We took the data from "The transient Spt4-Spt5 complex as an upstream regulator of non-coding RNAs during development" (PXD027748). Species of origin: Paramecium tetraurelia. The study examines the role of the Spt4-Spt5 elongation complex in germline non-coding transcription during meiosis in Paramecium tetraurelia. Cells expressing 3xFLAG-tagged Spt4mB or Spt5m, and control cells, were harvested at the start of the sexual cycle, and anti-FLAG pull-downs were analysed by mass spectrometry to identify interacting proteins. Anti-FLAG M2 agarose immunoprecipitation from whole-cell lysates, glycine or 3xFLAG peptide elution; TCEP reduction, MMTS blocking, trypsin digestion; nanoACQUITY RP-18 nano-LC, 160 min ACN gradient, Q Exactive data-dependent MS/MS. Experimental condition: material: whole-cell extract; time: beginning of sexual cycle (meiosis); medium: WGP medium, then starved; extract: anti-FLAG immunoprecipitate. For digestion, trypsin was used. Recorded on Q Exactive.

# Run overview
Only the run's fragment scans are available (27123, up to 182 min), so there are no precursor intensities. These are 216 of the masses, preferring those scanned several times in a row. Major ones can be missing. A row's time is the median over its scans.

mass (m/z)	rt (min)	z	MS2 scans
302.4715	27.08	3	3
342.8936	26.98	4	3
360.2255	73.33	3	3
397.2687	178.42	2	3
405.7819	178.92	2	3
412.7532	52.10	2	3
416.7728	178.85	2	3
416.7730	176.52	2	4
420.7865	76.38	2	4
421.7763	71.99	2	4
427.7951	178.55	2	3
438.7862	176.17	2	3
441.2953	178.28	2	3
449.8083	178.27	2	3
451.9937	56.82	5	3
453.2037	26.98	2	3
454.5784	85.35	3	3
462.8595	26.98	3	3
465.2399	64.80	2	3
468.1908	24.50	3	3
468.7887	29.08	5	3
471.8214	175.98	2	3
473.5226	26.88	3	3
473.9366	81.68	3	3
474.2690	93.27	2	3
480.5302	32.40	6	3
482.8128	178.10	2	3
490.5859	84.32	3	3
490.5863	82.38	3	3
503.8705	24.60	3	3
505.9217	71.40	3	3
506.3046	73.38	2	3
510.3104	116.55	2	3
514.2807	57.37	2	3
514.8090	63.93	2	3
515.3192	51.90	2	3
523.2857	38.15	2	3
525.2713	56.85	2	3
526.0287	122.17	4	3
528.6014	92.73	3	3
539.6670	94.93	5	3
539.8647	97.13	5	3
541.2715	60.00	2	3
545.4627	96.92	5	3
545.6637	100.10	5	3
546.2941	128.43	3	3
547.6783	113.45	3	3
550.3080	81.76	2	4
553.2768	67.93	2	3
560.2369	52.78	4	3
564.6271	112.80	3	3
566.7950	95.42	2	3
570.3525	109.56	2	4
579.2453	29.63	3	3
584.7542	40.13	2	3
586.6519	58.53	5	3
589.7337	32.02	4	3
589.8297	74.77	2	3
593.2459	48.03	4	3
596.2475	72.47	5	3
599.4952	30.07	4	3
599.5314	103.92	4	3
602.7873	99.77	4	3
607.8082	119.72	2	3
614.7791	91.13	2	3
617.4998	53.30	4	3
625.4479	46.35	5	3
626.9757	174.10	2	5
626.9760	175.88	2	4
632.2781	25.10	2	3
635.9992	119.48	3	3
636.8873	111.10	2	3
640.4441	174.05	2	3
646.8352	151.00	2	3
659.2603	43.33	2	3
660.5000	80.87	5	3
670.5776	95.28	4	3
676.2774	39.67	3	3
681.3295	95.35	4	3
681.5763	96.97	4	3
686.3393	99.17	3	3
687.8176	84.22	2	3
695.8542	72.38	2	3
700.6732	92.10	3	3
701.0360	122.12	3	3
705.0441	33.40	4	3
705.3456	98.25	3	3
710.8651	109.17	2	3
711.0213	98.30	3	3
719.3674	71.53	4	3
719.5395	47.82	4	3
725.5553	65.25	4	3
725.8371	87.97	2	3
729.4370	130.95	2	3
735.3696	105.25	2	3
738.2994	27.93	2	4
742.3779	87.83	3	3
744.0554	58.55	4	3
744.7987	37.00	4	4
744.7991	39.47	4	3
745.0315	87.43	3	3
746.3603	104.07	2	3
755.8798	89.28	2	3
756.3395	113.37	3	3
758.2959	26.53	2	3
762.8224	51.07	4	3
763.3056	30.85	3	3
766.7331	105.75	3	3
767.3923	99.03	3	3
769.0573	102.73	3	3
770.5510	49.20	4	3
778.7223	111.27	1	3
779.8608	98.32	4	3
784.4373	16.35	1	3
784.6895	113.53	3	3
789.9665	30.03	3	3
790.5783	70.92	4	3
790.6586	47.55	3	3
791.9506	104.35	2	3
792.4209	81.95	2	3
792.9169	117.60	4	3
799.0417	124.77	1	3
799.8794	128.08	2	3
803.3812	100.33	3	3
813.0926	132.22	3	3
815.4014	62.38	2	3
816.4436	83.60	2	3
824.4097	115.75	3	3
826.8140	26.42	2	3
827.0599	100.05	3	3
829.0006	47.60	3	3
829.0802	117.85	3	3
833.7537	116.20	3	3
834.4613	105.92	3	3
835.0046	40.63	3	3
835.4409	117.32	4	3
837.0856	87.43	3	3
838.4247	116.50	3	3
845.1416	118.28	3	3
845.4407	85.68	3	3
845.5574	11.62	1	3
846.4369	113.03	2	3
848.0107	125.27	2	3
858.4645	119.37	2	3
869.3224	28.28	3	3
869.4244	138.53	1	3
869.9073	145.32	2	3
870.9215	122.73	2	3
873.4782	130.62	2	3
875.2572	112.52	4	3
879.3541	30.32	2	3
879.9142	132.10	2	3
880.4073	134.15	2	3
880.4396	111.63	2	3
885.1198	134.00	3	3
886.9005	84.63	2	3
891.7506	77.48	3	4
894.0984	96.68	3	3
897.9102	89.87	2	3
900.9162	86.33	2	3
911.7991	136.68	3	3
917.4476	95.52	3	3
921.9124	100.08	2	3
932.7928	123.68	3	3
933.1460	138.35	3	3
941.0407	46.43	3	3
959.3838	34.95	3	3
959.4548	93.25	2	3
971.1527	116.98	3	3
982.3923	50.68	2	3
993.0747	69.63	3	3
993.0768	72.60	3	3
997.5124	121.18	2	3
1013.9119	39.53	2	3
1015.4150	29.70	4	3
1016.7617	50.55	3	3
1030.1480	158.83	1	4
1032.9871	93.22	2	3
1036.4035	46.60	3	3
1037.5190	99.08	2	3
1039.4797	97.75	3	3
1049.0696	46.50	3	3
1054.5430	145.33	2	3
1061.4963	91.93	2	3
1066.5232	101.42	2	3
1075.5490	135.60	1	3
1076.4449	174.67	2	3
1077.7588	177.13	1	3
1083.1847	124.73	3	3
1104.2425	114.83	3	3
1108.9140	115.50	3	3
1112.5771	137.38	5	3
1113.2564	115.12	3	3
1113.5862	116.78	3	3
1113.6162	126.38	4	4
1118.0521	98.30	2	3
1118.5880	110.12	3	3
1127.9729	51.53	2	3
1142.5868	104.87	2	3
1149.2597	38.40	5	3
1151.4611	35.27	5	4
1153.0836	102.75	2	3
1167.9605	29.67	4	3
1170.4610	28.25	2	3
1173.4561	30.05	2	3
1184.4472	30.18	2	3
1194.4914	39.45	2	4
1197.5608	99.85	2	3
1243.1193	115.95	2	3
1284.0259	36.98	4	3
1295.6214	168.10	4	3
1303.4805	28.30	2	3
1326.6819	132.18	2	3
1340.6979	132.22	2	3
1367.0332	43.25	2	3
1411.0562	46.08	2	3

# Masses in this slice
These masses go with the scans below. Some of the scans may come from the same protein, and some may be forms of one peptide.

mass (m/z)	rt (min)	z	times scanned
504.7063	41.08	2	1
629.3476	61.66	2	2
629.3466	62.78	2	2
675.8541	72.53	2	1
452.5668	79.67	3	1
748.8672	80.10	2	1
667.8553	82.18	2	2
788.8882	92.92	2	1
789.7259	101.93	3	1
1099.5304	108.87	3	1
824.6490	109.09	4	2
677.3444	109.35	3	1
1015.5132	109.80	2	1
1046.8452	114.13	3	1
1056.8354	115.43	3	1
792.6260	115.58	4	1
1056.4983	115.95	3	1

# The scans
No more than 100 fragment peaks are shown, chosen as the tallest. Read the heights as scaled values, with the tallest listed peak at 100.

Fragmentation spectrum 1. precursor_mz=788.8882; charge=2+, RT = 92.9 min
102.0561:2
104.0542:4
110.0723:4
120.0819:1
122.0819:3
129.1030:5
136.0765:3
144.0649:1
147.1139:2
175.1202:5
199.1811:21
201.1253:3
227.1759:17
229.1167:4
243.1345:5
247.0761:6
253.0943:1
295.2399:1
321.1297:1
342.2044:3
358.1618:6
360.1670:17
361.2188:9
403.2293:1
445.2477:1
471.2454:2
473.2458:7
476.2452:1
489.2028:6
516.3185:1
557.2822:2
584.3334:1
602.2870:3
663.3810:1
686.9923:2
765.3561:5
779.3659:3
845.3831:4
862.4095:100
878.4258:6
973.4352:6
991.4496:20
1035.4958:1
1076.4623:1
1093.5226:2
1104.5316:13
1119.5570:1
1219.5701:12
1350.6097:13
Fragment annotation:
102.0561,immonium E
104.0542,immonium M
175.1202,y1
199.1811,a2
201.1253,int DL-CO
227.1759,b2
229.1167,int DL
243.1345,int LE
247.0761,int MD
358.1618,int DLE
361.2188,y3
445.2477,a4
473.2458,b4
476.2452,y4
489.2028,int MDLE
765.3561,y7
845.3831,y8-NH3
862.4095,y8
973.4352,y9-H2O
991.4496,y9
1104.5316,y10
1219.5701,y11
1350.6097,y12
Suggested sequence: ILMDLEPGTMDSVR (confidence 99%)

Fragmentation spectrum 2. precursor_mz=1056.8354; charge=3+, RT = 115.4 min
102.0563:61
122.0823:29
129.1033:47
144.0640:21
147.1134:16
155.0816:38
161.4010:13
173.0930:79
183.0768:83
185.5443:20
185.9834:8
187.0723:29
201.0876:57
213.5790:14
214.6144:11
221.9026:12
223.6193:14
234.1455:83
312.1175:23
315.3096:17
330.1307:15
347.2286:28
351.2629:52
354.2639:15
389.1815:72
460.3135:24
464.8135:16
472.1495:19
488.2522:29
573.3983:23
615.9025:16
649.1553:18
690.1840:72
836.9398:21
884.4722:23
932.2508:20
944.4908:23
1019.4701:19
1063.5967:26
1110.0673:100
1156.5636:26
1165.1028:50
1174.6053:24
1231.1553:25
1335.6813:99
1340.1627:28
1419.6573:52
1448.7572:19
Fragment annotation:
102.0563,a1
129.1033,y1-H2O
147.1134,y1
173.0930,a2
183.0768,b2-H2O
187.0723,int EG
201.0876,b2
234.1455,y2
312.1175,b3-H2O
330.1307,b3
347.2286,y3
460.3135,y4
472.1495,b5-H2O
573.3983,y5
690.1840,b7-H2O
836.9398,y18^2
1165.1028,y24-H2O^2
1335.6813,y15
Suggested sequence: EAEGCDCLQGFQITHSLGGGTGSGMGTLLISK selected as M+1 (confidence 50%); EAEGCDCLQ(deam)GFQITHSLGGGTGSGMGTLLISK (confidence 35%)
Either deamidation, or the instrument picked a heavier isotope.

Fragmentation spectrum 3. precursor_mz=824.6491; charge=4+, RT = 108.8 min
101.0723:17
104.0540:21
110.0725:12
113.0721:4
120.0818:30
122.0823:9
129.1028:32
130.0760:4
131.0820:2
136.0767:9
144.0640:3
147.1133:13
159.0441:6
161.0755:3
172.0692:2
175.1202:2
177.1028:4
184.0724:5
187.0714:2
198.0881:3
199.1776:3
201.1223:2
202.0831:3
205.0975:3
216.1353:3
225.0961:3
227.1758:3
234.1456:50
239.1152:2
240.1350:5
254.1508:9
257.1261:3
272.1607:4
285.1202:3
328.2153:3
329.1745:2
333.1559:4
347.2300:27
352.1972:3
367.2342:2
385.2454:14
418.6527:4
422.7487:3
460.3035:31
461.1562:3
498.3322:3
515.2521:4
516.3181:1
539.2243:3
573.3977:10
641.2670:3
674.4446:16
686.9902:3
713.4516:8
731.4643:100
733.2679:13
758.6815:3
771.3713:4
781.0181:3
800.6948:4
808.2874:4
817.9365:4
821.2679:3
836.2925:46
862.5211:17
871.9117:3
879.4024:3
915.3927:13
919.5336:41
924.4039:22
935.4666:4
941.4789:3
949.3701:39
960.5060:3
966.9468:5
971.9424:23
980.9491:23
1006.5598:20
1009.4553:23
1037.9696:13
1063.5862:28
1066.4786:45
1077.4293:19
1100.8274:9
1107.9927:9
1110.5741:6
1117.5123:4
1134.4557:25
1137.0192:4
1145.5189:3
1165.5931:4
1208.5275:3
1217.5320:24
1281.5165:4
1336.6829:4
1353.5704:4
Fragment annotation:
101.0723,immonium Q
104.0540,immonium M
110.0725,immonium H
120.0818,immonium F
129.1028,y1-H2O
147.1133,y1
177.1028,int GF-CO
184.0724,int GSG-H2O
187.0714,int EG
201.1223,int SL
202.0831,int GSG
205.0975,int GF
216.1353,y2-H2O
225.0961,int HS
227.1758,int LL
234.1456,y2
239.1152,int TH
240.1350,b2-H2O
254.1508,int GTL-H2O
272.1607,int GTL
333.1559,int QGF
347.2300,y3
352.1972,int ITH
385.2454,int GTLL
418.6527,b8^2
422.7487,y8-H2O^2
515.2521,b5
539.2243,b10^2
573.3977,y5
641.2670,b12^2
674.4446,y6
713.4516,y7-H2O
731.4643,y7
733.2679,b7
836.2925,b8
862.5211,y8
915.3927,b17-H2O^2
919.5336,y9
924.4039,b17^2
949.3701,b9
971.9424,b18-H2O^2
980.9491,b18^2
1006.5598,y10
1009.4553,b19^2
1037.9696,b20^2
1063.5862,y11
1066.4786,b21^2
1077.4293,b10
1107.9927,b22-H2O^2
1134.4557,b11
1137.0192,b23-NH3^2
1145.5189,b23^2
1165.5931,y24-NH3^2
1208.5275,b25-H2O^2
1217.5320,b25^2
1281.5165,b12
1353.5704,b28-NH3^2
Suggested sequence: KEAEGCDCLQGFQITHSLGGGTGSGMGTLLISK (confidence 99%)

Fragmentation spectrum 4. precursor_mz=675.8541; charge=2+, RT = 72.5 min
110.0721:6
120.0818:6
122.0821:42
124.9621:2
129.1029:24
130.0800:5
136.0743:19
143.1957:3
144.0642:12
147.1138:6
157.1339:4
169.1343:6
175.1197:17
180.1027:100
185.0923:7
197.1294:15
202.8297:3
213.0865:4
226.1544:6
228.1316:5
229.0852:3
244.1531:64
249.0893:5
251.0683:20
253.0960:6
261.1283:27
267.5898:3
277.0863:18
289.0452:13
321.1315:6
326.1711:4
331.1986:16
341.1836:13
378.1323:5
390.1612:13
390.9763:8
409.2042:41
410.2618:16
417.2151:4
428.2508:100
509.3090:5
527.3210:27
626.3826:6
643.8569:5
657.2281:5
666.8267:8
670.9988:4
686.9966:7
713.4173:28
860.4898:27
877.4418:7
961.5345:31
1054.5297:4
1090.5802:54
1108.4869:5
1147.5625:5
Fragment annotation:
120.0818,immonium F
129.1029,y1-H2O
147.1138,y1
197.1294,b2-CH4SO
226.1544,y2-H2O
261.1283,b2
326.1711,b3-CH4SO
331.1986,y3
378.1323,int M(ox)ET
428.2508,y4
509.3090,y5-H2O
527.3210,y5
626.3826,y6
643.8569,p-CH4SO^2
713.4173,y7
860.4898,y8
961.5345,y9
1090.5802,y10
Suggested sequence: IM(ox)ETFSVVPSPK (confidence 99%)

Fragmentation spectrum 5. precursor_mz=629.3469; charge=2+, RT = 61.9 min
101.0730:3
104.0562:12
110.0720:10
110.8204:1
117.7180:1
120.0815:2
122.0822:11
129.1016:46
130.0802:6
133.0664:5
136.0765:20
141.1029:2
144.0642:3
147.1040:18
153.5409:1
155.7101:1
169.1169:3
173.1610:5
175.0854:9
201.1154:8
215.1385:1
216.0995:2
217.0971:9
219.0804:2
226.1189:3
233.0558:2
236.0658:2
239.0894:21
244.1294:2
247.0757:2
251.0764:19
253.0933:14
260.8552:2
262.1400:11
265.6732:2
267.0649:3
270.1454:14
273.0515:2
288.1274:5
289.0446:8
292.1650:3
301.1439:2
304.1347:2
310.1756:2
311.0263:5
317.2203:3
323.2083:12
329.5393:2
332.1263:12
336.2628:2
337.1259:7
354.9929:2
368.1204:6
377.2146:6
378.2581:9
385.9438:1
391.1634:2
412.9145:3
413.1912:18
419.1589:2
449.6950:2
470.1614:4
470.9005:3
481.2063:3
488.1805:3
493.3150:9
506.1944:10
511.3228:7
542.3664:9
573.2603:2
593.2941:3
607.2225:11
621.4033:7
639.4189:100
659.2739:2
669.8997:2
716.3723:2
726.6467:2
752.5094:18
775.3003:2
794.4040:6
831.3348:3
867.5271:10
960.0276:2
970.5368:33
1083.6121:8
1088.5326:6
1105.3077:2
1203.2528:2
Fragment annotation:
129.1016,y1-H2O
270.1454,b3-H2O
304.1347,int SIC
317.2203,y3
323.2083,int PPK
332.1263,int ICD
391.1634,b4
419.1589,int SICD
488.1805,b5-H2O
493.3150,int PPKGL
506.1944,b5
542.3664,y5
639.4189,y6
752.5094,y7
867.5271,y8
970.5368,y9
1083.6121,y10
Suggested sequence: SSICDIPPKGLK (confidence 99%)

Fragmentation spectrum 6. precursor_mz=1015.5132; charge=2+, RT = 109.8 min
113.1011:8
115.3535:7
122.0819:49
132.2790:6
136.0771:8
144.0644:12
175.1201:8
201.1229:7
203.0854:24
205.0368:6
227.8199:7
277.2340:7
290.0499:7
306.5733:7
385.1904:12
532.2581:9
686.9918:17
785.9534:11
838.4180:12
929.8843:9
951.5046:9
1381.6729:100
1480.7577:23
Fragment annotation:
175.1201,y1
201.1229,int VT
203.0854,b2
385.1904,b4-H2O
532.2581,b5-H2O
838.4180,y6
951.5046,y7
1381.6729,y12
1480.7577,y13
Suggested sequence: MAVTFVGNSTAIQEMFKR (confidence 90%)

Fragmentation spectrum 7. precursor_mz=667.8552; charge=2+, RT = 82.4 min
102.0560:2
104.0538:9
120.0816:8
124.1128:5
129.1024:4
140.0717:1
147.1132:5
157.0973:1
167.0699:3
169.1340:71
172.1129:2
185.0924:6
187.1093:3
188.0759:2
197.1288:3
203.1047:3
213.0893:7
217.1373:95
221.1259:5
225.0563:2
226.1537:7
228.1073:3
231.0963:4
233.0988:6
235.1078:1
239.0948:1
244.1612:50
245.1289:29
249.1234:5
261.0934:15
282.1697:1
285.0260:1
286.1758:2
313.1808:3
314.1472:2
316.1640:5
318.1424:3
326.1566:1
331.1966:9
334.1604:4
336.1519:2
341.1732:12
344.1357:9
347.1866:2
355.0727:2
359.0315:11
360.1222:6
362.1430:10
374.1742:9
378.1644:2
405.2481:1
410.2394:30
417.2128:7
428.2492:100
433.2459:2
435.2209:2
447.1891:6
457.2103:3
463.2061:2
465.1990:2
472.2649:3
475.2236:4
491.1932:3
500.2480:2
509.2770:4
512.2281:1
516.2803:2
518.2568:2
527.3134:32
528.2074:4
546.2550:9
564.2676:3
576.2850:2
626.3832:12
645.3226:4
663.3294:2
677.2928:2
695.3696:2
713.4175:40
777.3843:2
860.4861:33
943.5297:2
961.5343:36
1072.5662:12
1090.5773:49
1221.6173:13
Relative to scan 4, this peptide measures about 16.00 Da lighter. The peaks in common include scan 4's y3, y4, y5, y6, y7, y8, y9 and y10. Moved by the same mass: that scan's b2 to 245.1289.
Fragment annotation:
102.0560,immonium E
104.0538,immonium M
120.0816,immonium F
129.1024,y1-H2O
147.1132,y1
157.0973,int PS-CO
169.1340,int VP-CO
185.0924,int PS
187.1093,int SV
197.1288,int VP
217.1373,a2
221.1259,int TF-CO
226.1537,y2-H2O
231.0963,int ET
235.1078,int FS
245.1289,b2
249.1234,int TF
286.1758,int SVV
318.1424,int TFS-H2O
331.1966,y3
336.1519,int TFS
374.1742,b3
378.1644,int ETF
410.2394,y4-H2O
428.2492,y4
433.2459,int FSVV
435.2209,int TFSV
457.2103,b4-H2O
465.1990,int ETFS
472.2649,y9-H2O^2
475.2236,b4
527.3134,y5
626.3832,y6
713.4175,y7
860.4861,y8
943.5297,y9-H2O
961.5343,y9
1072.5662,y10-H2O
1090.5773,y10
1221.6173,y11
Suggested sequence: IMETFSVVPSPK (confidence 99%)

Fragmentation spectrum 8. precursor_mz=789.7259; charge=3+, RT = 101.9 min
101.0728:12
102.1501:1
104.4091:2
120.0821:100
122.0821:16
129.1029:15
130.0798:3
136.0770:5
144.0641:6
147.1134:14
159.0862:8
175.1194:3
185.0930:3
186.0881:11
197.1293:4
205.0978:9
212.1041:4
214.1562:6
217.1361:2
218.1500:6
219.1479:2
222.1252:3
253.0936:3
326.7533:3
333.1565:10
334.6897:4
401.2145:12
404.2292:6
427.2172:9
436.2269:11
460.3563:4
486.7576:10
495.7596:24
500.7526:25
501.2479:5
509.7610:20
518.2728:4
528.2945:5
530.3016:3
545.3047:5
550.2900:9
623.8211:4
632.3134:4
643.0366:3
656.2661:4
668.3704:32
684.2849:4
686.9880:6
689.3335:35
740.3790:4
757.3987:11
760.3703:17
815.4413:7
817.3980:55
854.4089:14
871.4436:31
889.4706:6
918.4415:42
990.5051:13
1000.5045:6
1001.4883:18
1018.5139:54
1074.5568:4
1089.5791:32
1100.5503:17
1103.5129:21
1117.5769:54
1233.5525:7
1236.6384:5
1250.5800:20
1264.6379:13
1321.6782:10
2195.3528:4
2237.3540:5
Fragment annotation:
101.0728,a1
120.0821,immonium F
129.1029,y1-H2O
147.1134,y1
186.0881,int GQ
205.0978,int FG
214.1562,a2
218.1500,y2
333.1565,int FGQ
404.2292,y3
427.2172,b7-H2O^2
436.2269,b7^2
500.7526,b8-H2O^2
501.2479,y4-NH3
509.7610,b8^2
518.2728,y4
528.2945,b4-NH3
550.2900,b9-H2O^2
623.8211,b10-H2O^2
632.3134,y5
689.3335,y6
740.3790,b6-NH3
757.3987,b6
760.3703,y7
817.3980,y8
854.4089,b7-NH3
871.4436,b7
918.4415,y9
1000.5045,b8-H2O
1001.4883,b8-NH3
1018.5139,b8
1089.5791,a9
1100.5503,b9-NH3
1103.5129,y11
1117.5769,b9
1233.5525,y12-NH3
1250.5800,y12
1264.6379,b10
1321.6782,b11
Suggested sequence: QLFRPDNFVFGQTGAGNNWAK (confidence 99%)

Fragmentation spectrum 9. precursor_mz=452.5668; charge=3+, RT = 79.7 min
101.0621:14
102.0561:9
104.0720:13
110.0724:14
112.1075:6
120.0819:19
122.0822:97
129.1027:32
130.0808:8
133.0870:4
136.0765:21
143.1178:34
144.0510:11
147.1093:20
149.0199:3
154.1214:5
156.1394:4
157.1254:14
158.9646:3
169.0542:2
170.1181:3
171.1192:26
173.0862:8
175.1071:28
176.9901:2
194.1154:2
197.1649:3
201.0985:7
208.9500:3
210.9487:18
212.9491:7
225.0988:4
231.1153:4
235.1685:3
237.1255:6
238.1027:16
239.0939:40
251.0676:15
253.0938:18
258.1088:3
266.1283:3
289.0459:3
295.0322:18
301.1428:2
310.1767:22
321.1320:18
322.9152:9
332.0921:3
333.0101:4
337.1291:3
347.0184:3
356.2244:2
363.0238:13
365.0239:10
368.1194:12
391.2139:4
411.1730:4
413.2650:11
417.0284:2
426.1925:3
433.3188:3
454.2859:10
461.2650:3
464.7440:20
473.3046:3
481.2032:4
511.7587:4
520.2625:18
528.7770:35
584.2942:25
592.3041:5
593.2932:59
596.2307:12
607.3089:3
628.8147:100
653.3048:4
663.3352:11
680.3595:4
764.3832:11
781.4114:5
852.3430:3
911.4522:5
Fragment annotation:
102.0561,immonium E
120.0819,immonium F
143.1178,a2
391.2139,y6^2
461.2650,y3-NH3
464.7440,y7^2
520.2625,y8-NH3^2
528.7770,y8^2
584.2942,y9-H2O^2
592.3041,y4-NH3
593.2932,y9^2
628.8147,y10^2
663.3352,y5-NH3
680.3595,y5
764.3832,y6-NH3
781.4114,y6
911.4522,y7-NH3
Suggested sequence: VAEQFTAMFRR (confidence 99%)

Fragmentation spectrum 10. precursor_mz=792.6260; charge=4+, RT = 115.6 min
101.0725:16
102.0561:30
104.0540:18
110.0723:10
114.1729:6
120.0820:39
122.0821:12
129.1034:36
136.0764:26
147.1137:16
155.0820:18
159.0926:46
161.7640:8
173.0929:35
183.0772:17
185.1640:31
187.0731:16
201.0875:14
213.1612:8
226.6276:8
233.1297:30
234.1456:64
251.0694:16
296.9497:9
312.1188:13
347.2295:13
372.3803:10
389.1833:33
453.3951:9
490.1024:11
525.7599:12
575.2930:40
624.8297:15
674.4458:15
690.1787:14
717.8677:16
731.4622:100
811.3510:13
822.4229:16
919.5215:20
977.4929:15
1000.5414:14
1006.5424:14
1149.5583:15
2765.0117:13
Against scan 3, the neutral mass is about 128.09 Da lighter. The peaks in common include scan 3's y1, y2, y3, y6, y7, y9 and y10.
Fragment annotation:
101.0725,immonium Q
102.0561,a1
104.0540,immonium M
110.0723,immonium H
120.0820,immonium F
129.1034,y1-H2O
147.1137,y1
173.0929,a2
183.0772,b2-H2O
187.0731,int EG
201.0875,b2
234.1456,y2
312.1188,b3-H2O
347.2295,y3
674.4458,y6
690.1787,b7-H2O
731.4622,y7
919.5215,y9
1006.5424,y10
Suggested sequence: EAEGCDCLQGFQITHSLGGGTGSGMGTLLISK (confidence 90%)

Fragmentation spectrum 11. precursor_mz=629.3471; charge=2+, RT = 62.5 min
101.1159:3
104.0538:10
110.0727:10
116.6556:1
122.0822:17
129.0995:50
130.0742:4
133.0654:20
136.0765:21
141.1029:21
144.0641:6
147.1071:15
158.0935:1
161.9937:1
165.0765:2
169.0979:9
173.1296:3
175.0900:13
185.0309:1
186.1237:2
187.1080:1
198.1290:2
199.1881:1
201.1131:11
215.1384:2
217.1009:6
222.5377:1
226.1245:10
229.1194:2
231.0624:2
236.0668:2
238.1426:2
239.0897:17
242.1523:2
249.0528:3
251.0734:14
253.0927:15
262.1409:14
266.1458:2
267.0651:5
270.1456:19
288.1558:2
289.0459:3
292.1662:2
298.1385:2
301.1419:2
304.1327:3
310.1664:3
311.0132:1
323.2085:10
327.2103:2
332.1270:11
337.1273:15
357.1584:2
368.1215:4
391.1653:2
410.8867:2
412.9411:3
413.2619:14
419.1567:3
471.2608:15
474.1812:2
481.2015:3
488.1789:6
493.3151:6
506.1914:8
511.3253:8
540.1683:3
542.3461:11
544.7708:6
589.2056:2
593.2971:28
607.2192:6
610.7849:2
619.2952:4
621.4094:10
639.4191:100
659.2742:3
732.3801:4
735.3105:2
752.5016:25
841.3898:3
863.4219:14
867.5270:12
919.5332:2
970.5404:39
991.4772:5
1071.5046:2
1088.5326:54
The same precursor as scan 5. Recurring here: that scan's b4, b5, y6, y7, y8 and y9.
Fragment annotation:
270.1456,b3-H2O
288.1558,b3
304.1327,int SIC
323.2085,int PPK
332.1270,int ICD
391.1653,b4
419.1567,int SICD
488.1789,b5-H2O
493.3151,int PPKGL
506.1914,b5
639.4191,y6
752.5016,y7
867.5270,y8
970.5404,y9
Suggested sequence: SSICDIPPKGLK (confidence 90%)

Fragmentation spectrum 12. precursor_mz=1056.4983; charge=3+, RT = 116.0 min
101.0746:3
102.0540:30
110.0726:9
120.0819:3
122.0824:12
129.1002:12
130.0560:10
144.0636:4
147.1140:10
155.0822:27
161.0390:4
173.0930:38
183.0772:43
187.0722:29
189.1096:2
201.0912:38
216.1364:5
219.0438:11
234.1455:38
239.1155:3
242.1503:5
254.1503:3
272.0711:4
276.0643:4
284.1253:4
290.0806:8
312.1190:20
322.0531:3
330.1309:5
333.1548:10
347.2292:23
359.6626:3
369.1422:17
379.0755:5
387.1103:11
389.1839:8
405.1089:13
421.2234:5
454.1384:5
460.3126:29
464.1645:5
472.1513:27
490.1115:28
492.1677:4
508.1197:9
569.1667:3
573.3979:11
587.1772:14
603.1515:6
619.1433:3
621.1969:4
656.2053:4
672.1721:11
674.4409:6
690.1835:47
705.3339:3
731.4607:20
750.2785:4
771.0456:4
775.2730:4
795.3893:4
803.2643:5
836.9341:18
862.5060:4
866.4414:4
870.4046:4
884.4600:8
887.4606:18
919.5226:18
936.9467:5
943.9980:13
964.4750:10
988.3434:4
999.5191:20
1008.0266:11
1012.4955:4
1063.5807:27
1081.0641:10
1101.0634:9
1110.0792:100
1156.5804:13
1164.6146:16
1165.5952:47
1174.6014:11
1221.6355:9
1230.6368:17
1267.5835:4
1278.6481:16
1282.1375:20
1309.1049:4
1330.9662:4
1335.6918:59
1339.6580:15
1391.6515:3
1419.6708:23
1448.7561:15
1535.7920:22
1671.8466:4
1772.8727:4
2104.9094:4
Same neutral mass as scan 10, at another charge and at about the same time. Shared peaks include that scan's y1, y2, y3, y6, y7 and y9.
Fragment annotation:
102.0540,a1
110.0726,immonium H
120.0819,immonium F
129.1002,y1-H2O
147.1140,y1
161.0390,int GC
173.0930,a2
183.0772,b2-H2O
187.0722,int EG
216.1364,y2-H2O
219.0438,int CD
234.1455,y2
242.1503,int LQ
276.0643,int GCD
290.0806,int EGC
312.1190,b3-H2O
322.0531,int CDC
330.1309,b3
333.1548,int QGF
347.2292,y3
369.1422,b4-H2O
460.3126,y4
472.1513,b5-H2O
573.3979,y5
587.1772,b6-H2O
674.4409,y6
690.1835,b7-H2O
731.4607,y7
803.2643,b8-H2O
836.9341,y18^2
862.5060,y8
887.4606,y19^2
919.5226,y9
943.9980,y20^2
988.3434,b10-H2O
999.5191,y21-NH3^2
1008.0266,y21^2
1063.5807,y11
1101.0634,y23-H2O^2
1110.0792,y23^2
1164.6146,y12
1165.5952,y24-NH3^2
1221.6355,y13
1230.6368,y25^2
1278.6481,y14
1282.1375,y26^2
1335.6918,y15
1339.6580,y27^2
1419.6708,y29^2
1448.7561,y16
1535.7920,y17
2104.9094,b21
Suggested sequence: EAEGCDCLQGFQITHSLGGGTGSGMGTLLISK (confidence 99%)

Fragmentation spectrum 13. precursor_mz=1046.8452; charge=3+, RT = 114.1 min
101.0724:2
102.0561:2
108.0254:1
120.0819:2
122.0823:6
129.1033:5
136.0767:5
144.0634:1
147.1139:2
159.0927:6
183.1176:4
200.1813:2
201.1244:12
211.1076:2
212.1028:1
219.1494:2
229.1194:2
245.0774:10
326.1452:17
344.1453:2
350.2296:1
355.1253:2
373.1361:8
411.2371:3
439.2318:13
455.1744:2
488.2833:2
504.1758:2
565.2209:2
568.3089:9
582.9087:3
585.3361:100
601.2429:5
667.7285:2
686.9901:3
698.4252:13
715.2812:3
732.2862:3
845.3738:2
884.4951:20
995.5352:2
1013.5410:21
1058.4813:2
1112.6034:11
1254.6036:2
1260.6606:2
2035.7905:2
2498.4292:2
Fragment annotation:
101.0724,immonium Q
102.0561,a1
120.0819,immonium F
129.1033,y1-H2O
136.0767,immonium Y
147.1139,y1
159.0927,immonium W
201.1244,a2
211.1076,b2-H2O
212.1028,int PN
229.1194,b2
245.0774,int DE
326.1452,int PNN
344.1453,b3
355.1253,int DEQ-H2O
373.1361,int DEQ
439.2318,int IPNN
455.1744,b4-H2O
488.2833,y4
504.1758,int DEQM
568.3089,y5-NH3
585.3361,y5
601.2429,b5
698.4252,y6
732.2862,b6
845.3738,b7
884.4951,y7
995.5352,y8-H2O
1013.5410,y8
1058.4813,b9
1112.6034,y9
1260.6606,y21-H2O^2
Suggested sequence: EVDEQMLNVQNKNSSYFVEWIPNNIK (confidence 99%)

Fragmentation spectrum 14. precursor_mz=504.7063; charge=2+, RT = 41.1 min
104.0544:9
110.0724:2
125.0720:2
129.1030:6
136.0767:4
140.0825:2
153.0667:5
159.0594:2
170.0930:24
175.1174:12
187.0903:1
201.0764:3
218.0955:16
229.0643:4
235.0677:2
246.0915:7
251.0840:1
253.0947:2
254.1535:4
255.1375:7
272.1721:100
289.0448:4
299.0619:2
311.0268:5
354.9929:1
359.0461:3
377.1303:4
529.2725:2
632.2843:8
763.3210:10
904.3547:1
Fragment annotation:
104.0544,immonium M
175.1174,y1
218.0955,a2
229.0643,b2-NH3
246.0915,b2
272.1721,y2
377.1303,b3
529.2725,y5
632.2843,y6
763.3210,y7
Suggested sequence: NMMCAADPR (confidence 99%)

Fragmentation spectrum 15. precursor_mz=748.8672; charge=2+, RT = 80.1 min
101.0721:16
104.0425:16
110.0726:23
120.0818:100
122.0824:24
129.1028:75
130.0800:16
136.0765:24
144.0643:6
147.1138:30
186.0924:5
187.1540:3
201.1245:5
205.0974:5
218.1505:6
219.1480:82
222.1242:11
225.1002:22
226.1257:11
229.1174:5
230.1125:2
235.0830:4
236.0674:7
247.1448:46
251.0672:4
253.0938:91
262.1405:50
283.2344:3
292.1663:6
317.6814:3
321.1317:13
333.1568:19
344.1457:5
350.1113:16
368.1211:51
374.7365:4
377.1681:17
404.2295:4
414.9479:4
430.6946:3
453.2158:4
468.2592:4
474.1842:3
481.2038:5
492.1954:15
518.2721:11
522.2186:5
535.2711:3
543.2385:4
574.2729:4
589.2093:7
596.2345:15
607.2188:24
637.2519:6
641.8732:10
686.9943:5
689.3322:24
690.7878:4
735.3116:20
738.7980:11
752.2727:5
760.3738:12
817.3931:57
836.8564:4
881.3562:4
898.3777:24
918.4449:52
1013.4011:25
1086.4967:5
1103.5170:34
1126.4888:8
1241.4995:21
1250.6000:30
Relative to scan 8, this peptide measures about 870.44 Da lighter. The peaks in common include scan 8's y3, y4, y6, y7, y8, y9, y11 and y12. Shifted by that mass: scan 8's b9 to 247.1448 (b2 here).
Fragment annotation:
101.0721,immonium Q
120.0818,immonium F
129.1028,y1-H2O
147.1138,y1
201.1245,y2-NH3
218.1505,y2
219.1480,a2
230.1125,int TGA
247.1448,b2
333.1568,int FGQ
404.2295,y3
518.2721,y4
689.3322,y6
760.3738,y7
817.3931,y8
918.4449,y9
1086.4967,y11-NH3
1103.5170,y11
1250.6000,y12
Suggested sequence: FVFGQTGAGNNWAK (confidence 99%)

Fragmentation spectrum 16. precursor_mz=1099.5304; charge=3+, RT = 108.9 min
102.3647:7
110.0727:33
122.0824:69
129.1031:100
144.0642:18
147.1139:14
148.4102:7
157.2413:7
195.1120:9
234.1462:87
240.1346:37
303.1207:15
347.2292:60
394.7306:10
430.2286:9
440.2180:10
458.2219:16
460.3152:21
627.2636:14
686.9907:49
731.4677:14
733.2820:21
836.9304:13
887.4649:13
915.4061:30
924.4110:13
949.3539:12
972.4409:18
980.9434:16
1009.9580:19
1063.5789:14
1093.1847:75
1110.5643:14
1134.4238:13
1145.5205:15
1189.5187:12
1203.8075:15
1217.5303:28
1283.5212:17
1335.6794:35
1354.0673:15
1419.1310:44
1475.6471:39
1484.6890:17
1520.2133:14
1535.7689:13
Fragment annotation:
110.0727,immonium H
129.1031,y1-H2O
147.1139,y1
234.1462,y2
240.1346,b2-H2O
347.2292,y3
430.2286,a4
440.2180,b4-H2O
458.2219,b4
460.3152,y4
731.4677,y7
733.2820,b7
836.9304,y18^2
887.4649,y19^2
915.4061,b17-H2O^2
924.4110,b17^2
972.4409,b18-NH3^2
980.9434,b18^2
1063.5789,y11
1093.1847,p-H2O^3
1145.5205,b23^2
1217.5303,b25^2
1335.6794,y15
Suggested sequence: KEAEGCDCLQGFQITHSLGGGTGSGMGTLLISK selected as M+1 (confidence 90%)

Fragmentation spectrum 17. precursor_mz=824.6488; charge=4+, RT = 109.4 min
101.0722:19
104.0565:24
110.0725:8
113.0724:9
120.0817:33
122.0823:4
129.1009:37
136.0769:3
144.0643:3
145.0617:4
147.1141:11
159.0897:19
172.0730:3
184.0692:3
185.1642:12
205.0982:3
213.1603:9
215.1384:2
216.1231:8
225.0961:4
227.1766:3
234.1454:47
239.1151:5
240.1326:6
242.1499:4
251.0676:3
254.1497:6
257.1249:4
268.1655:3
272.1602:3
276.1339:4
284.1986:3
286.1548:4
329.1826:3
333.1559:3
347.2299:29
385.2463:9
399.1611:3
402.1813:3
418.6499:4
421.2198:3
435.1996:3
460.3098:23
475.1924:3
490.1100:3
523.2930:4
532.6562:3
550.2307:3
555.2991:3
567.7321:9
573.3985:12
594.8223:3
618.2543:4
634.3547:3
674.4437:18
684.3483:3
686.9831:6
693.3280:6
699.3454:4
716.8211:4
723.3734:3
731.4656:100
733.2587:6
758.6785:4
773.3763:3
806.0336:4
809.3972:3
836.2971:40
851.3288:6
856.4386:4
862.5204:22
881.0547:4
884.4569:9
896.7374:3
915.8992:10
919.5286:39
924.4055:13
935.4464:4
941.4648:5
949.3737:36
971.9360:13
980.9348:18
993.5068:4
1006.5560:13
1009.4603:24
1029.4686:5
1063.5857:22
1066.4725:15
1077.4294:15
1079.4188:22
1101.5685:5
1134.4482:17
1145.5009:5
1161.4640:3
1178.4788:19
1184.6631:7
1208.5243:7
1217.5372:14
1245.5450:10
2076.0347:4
The same precursor as scan 3. Recurring here: that scan's y3, y5, y6, y7, y8, y9, y10 and y11.
Fragment annotation:
101.0722,immonium Q
110.0725,immonium H
120.0817,immonium F
129.1009,y1-H2O
145.0617,int GS
147.1141,y1
172.0730,int GGG
205.0982,int GF
215.1384,int IT
225.0961,int HS
227.1766,int LL
234.1454,y2
239.1151,int TH
240.1326,b2-H2O
242.1499,int LQ
254.1497,int GTL-H2O
272.1602,int GTL
276.1339,int FQ
329.1826,b3
333.1559,int QGF
347.2299,y3
385.2463,int GTLL
402.1813,int CLQG
418.6499,b8^2
460.3098,y4
475.1924,b9^2
523.2930,y11-H2O^2
567.7321,b11^2
573.3985,y5
618.2543,b6
674.4437,y6
731.4656,y7
836.2971,b8
862.5204,y8
915.8992,b17-NH3^2
919.5286,y9
924.4055,b17^2
949.3737,b9
971.9360,b18-H2O^2
980.9348,b18^2
1006.5560,y10
1009.4603,b19^2
1029.4686,b20-NH3^2
1063.5857,y11
1066.4725,b21^2
1077.4294,b10
1101.5685,y23-NH3^2
1134.4482,b11
1145.5009,b23^2
1208.5243,b25-H2O^2
1217.5372,b25^2
Suggested sequence: KEAEGCDCLQGFQITHSLGGGTGSGMGTLLISK (confidence 99%)

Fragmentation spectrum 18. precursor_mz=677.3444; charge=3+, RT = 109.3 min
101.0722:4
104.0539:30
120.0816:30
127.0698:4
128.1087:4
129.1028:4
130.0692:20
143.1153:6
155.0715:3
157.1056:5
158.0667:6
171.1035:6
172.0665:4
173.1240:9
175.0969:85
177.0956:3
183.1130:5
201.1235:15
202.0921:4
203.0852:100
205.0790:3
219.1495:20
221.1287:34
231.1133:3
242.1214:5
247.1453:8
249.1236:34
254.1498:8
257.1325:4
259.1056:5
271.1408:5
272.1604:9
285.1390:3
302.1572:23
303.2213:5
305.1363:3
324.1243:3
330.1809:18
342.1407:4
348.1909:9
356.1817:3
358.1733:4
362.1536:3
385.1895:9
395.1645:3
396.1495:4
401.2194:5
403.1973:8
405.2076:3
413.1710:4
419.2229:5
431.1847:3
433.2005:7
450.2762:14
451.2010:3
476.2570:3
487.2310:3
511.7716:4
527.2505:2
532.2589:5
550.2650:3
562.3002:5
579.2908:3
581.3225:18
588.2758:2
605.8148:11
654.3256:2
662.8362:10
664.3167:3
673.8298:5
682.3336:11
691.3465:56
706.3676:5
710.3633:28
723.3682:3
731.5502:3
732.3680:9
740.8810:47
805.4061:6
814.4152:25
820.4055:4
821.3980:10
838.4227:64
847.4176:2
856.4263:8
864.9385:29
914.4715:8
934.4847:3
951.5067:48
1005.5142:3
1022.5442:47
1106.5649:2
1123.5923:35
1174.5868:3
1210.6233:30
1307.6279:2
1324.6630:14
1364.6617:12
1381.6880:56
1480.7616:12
Same neutral mass as scan 6, in a different charge state and at about the same time. The peaks in common include that scan's b2, y6, y7, y12 and y13.
Fragment annotation:
101.0722,immonium Q
104.0539,immonium M
120.0816,immonium F
183.1130,int VT-H2O
201.1235,int VT
203.0852,b2
219.1495,int FV-CO
221.1287,int TF-CO
231.1133,int TF-H2O
247.1453,int FV
249.1236,int TF
254.1498,int AVT-H2O
259.1056,int GNS
271.1408,int VGN
272.1604,int AVT
330.1809,int VTF-H2O
348.1909,int VTF
358.1733,int VGNS
385.1895,b4-H2O
403.1973,b4
476.2570,y7^2
511.7716,y8^2
532.2589,b5-H2O
550.2650,b5
562.3002,y9^2
581.3225,y4
605.8148,y10^2
654.3256,y11-NH3^2
662.8362,y11^2
691.3465,y12^2
710.3633,y5
732.3680,y13-NH3^2
740.8810,y13^2
805.4061,y14-H2O^2
814.4152,y14^2
820.4055,b8
821.3980,y6-NH3
838.4227,y6
856.4263,y15-NH3^2
864.9385,y15^2
914.4715,y16^2
934.4847,y7-NH3
951.5067,y7
1005.5142,y8-NH3
1022.5442,y8
1106.5649,y9-NH3
1123.5923,y9
1174.5868,b12-H2O
1210.6233,y10
1307.6279,y11-NH3
1324.6630,y11
1364.6617,y12-NH3
1381.6880,y12
1480.7616,y13
Suggested sequence: MAVTFVGNSTAIQEMFKR (confidence 99%)

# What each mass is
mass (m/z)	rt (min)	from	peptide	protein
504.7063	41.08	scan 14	NMMCAADPR	bPT2
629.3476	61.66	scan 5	SSICDIPPKGLK	bPT2
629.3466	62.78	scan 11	SSICDIPPKGLK	bPT2
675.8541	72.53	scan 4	IM(ox)ETFSVVPSPK	bPT2
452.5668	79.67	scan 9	VAEQFTAMFRR	bPT2
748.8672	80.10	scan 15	FVFGQTGAGNNWAK	bPT2
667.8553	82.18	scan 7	IMETFSVVPSPK	bPT2
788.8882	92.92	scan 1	ILMDLEPGTMDSVR	bPT2
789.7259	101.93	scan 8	QLFRPDNFVFGQTGAGNNWAK	bPT2
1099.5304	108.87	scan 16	KEAEGCDCLQGFQITHSLGGGTGSGMGTLLISK selected as M+1	bPT2
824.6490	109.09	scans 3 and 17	KEAEGCDCLQGFQITHSLGGGTGSGMGTLLISK	bPT2
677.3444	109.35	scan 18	MAVTFVGNSTAIQEMFKR	bPT2
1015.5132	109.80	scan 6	MAVTFVGNSTAIQEMFKR	bPT2
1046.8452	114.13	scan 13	EVDEQMLNVQNKNSSYFVEWIPNNIK	bPT2
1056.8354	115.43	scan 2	EAEGCDCLQGFQITHSLGGGTGSGMGTLLISK selected as M+1 (uncertain)	bPT2
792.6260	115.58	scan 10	EAEGCDCLQGFQITHSLGGGTGSGMGTLLISK	bPT2
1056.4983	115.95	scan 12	EAEGCDCLQGFQITHSLGGGTGSGMGTLLISK	bPT2

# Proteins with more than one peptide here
- Scans 1, 2, 3, 4, 5, 6, 7, 8, 9, 10, 11, 12, 13, 14, 15, 16, 17 and 18: 11 peptides of Tubulin beta chain (bPT2, P33188). These scans cover residues 64-77, 83-103, 122-154, 163-174, 298-306 and 325-391 of its 442 residues.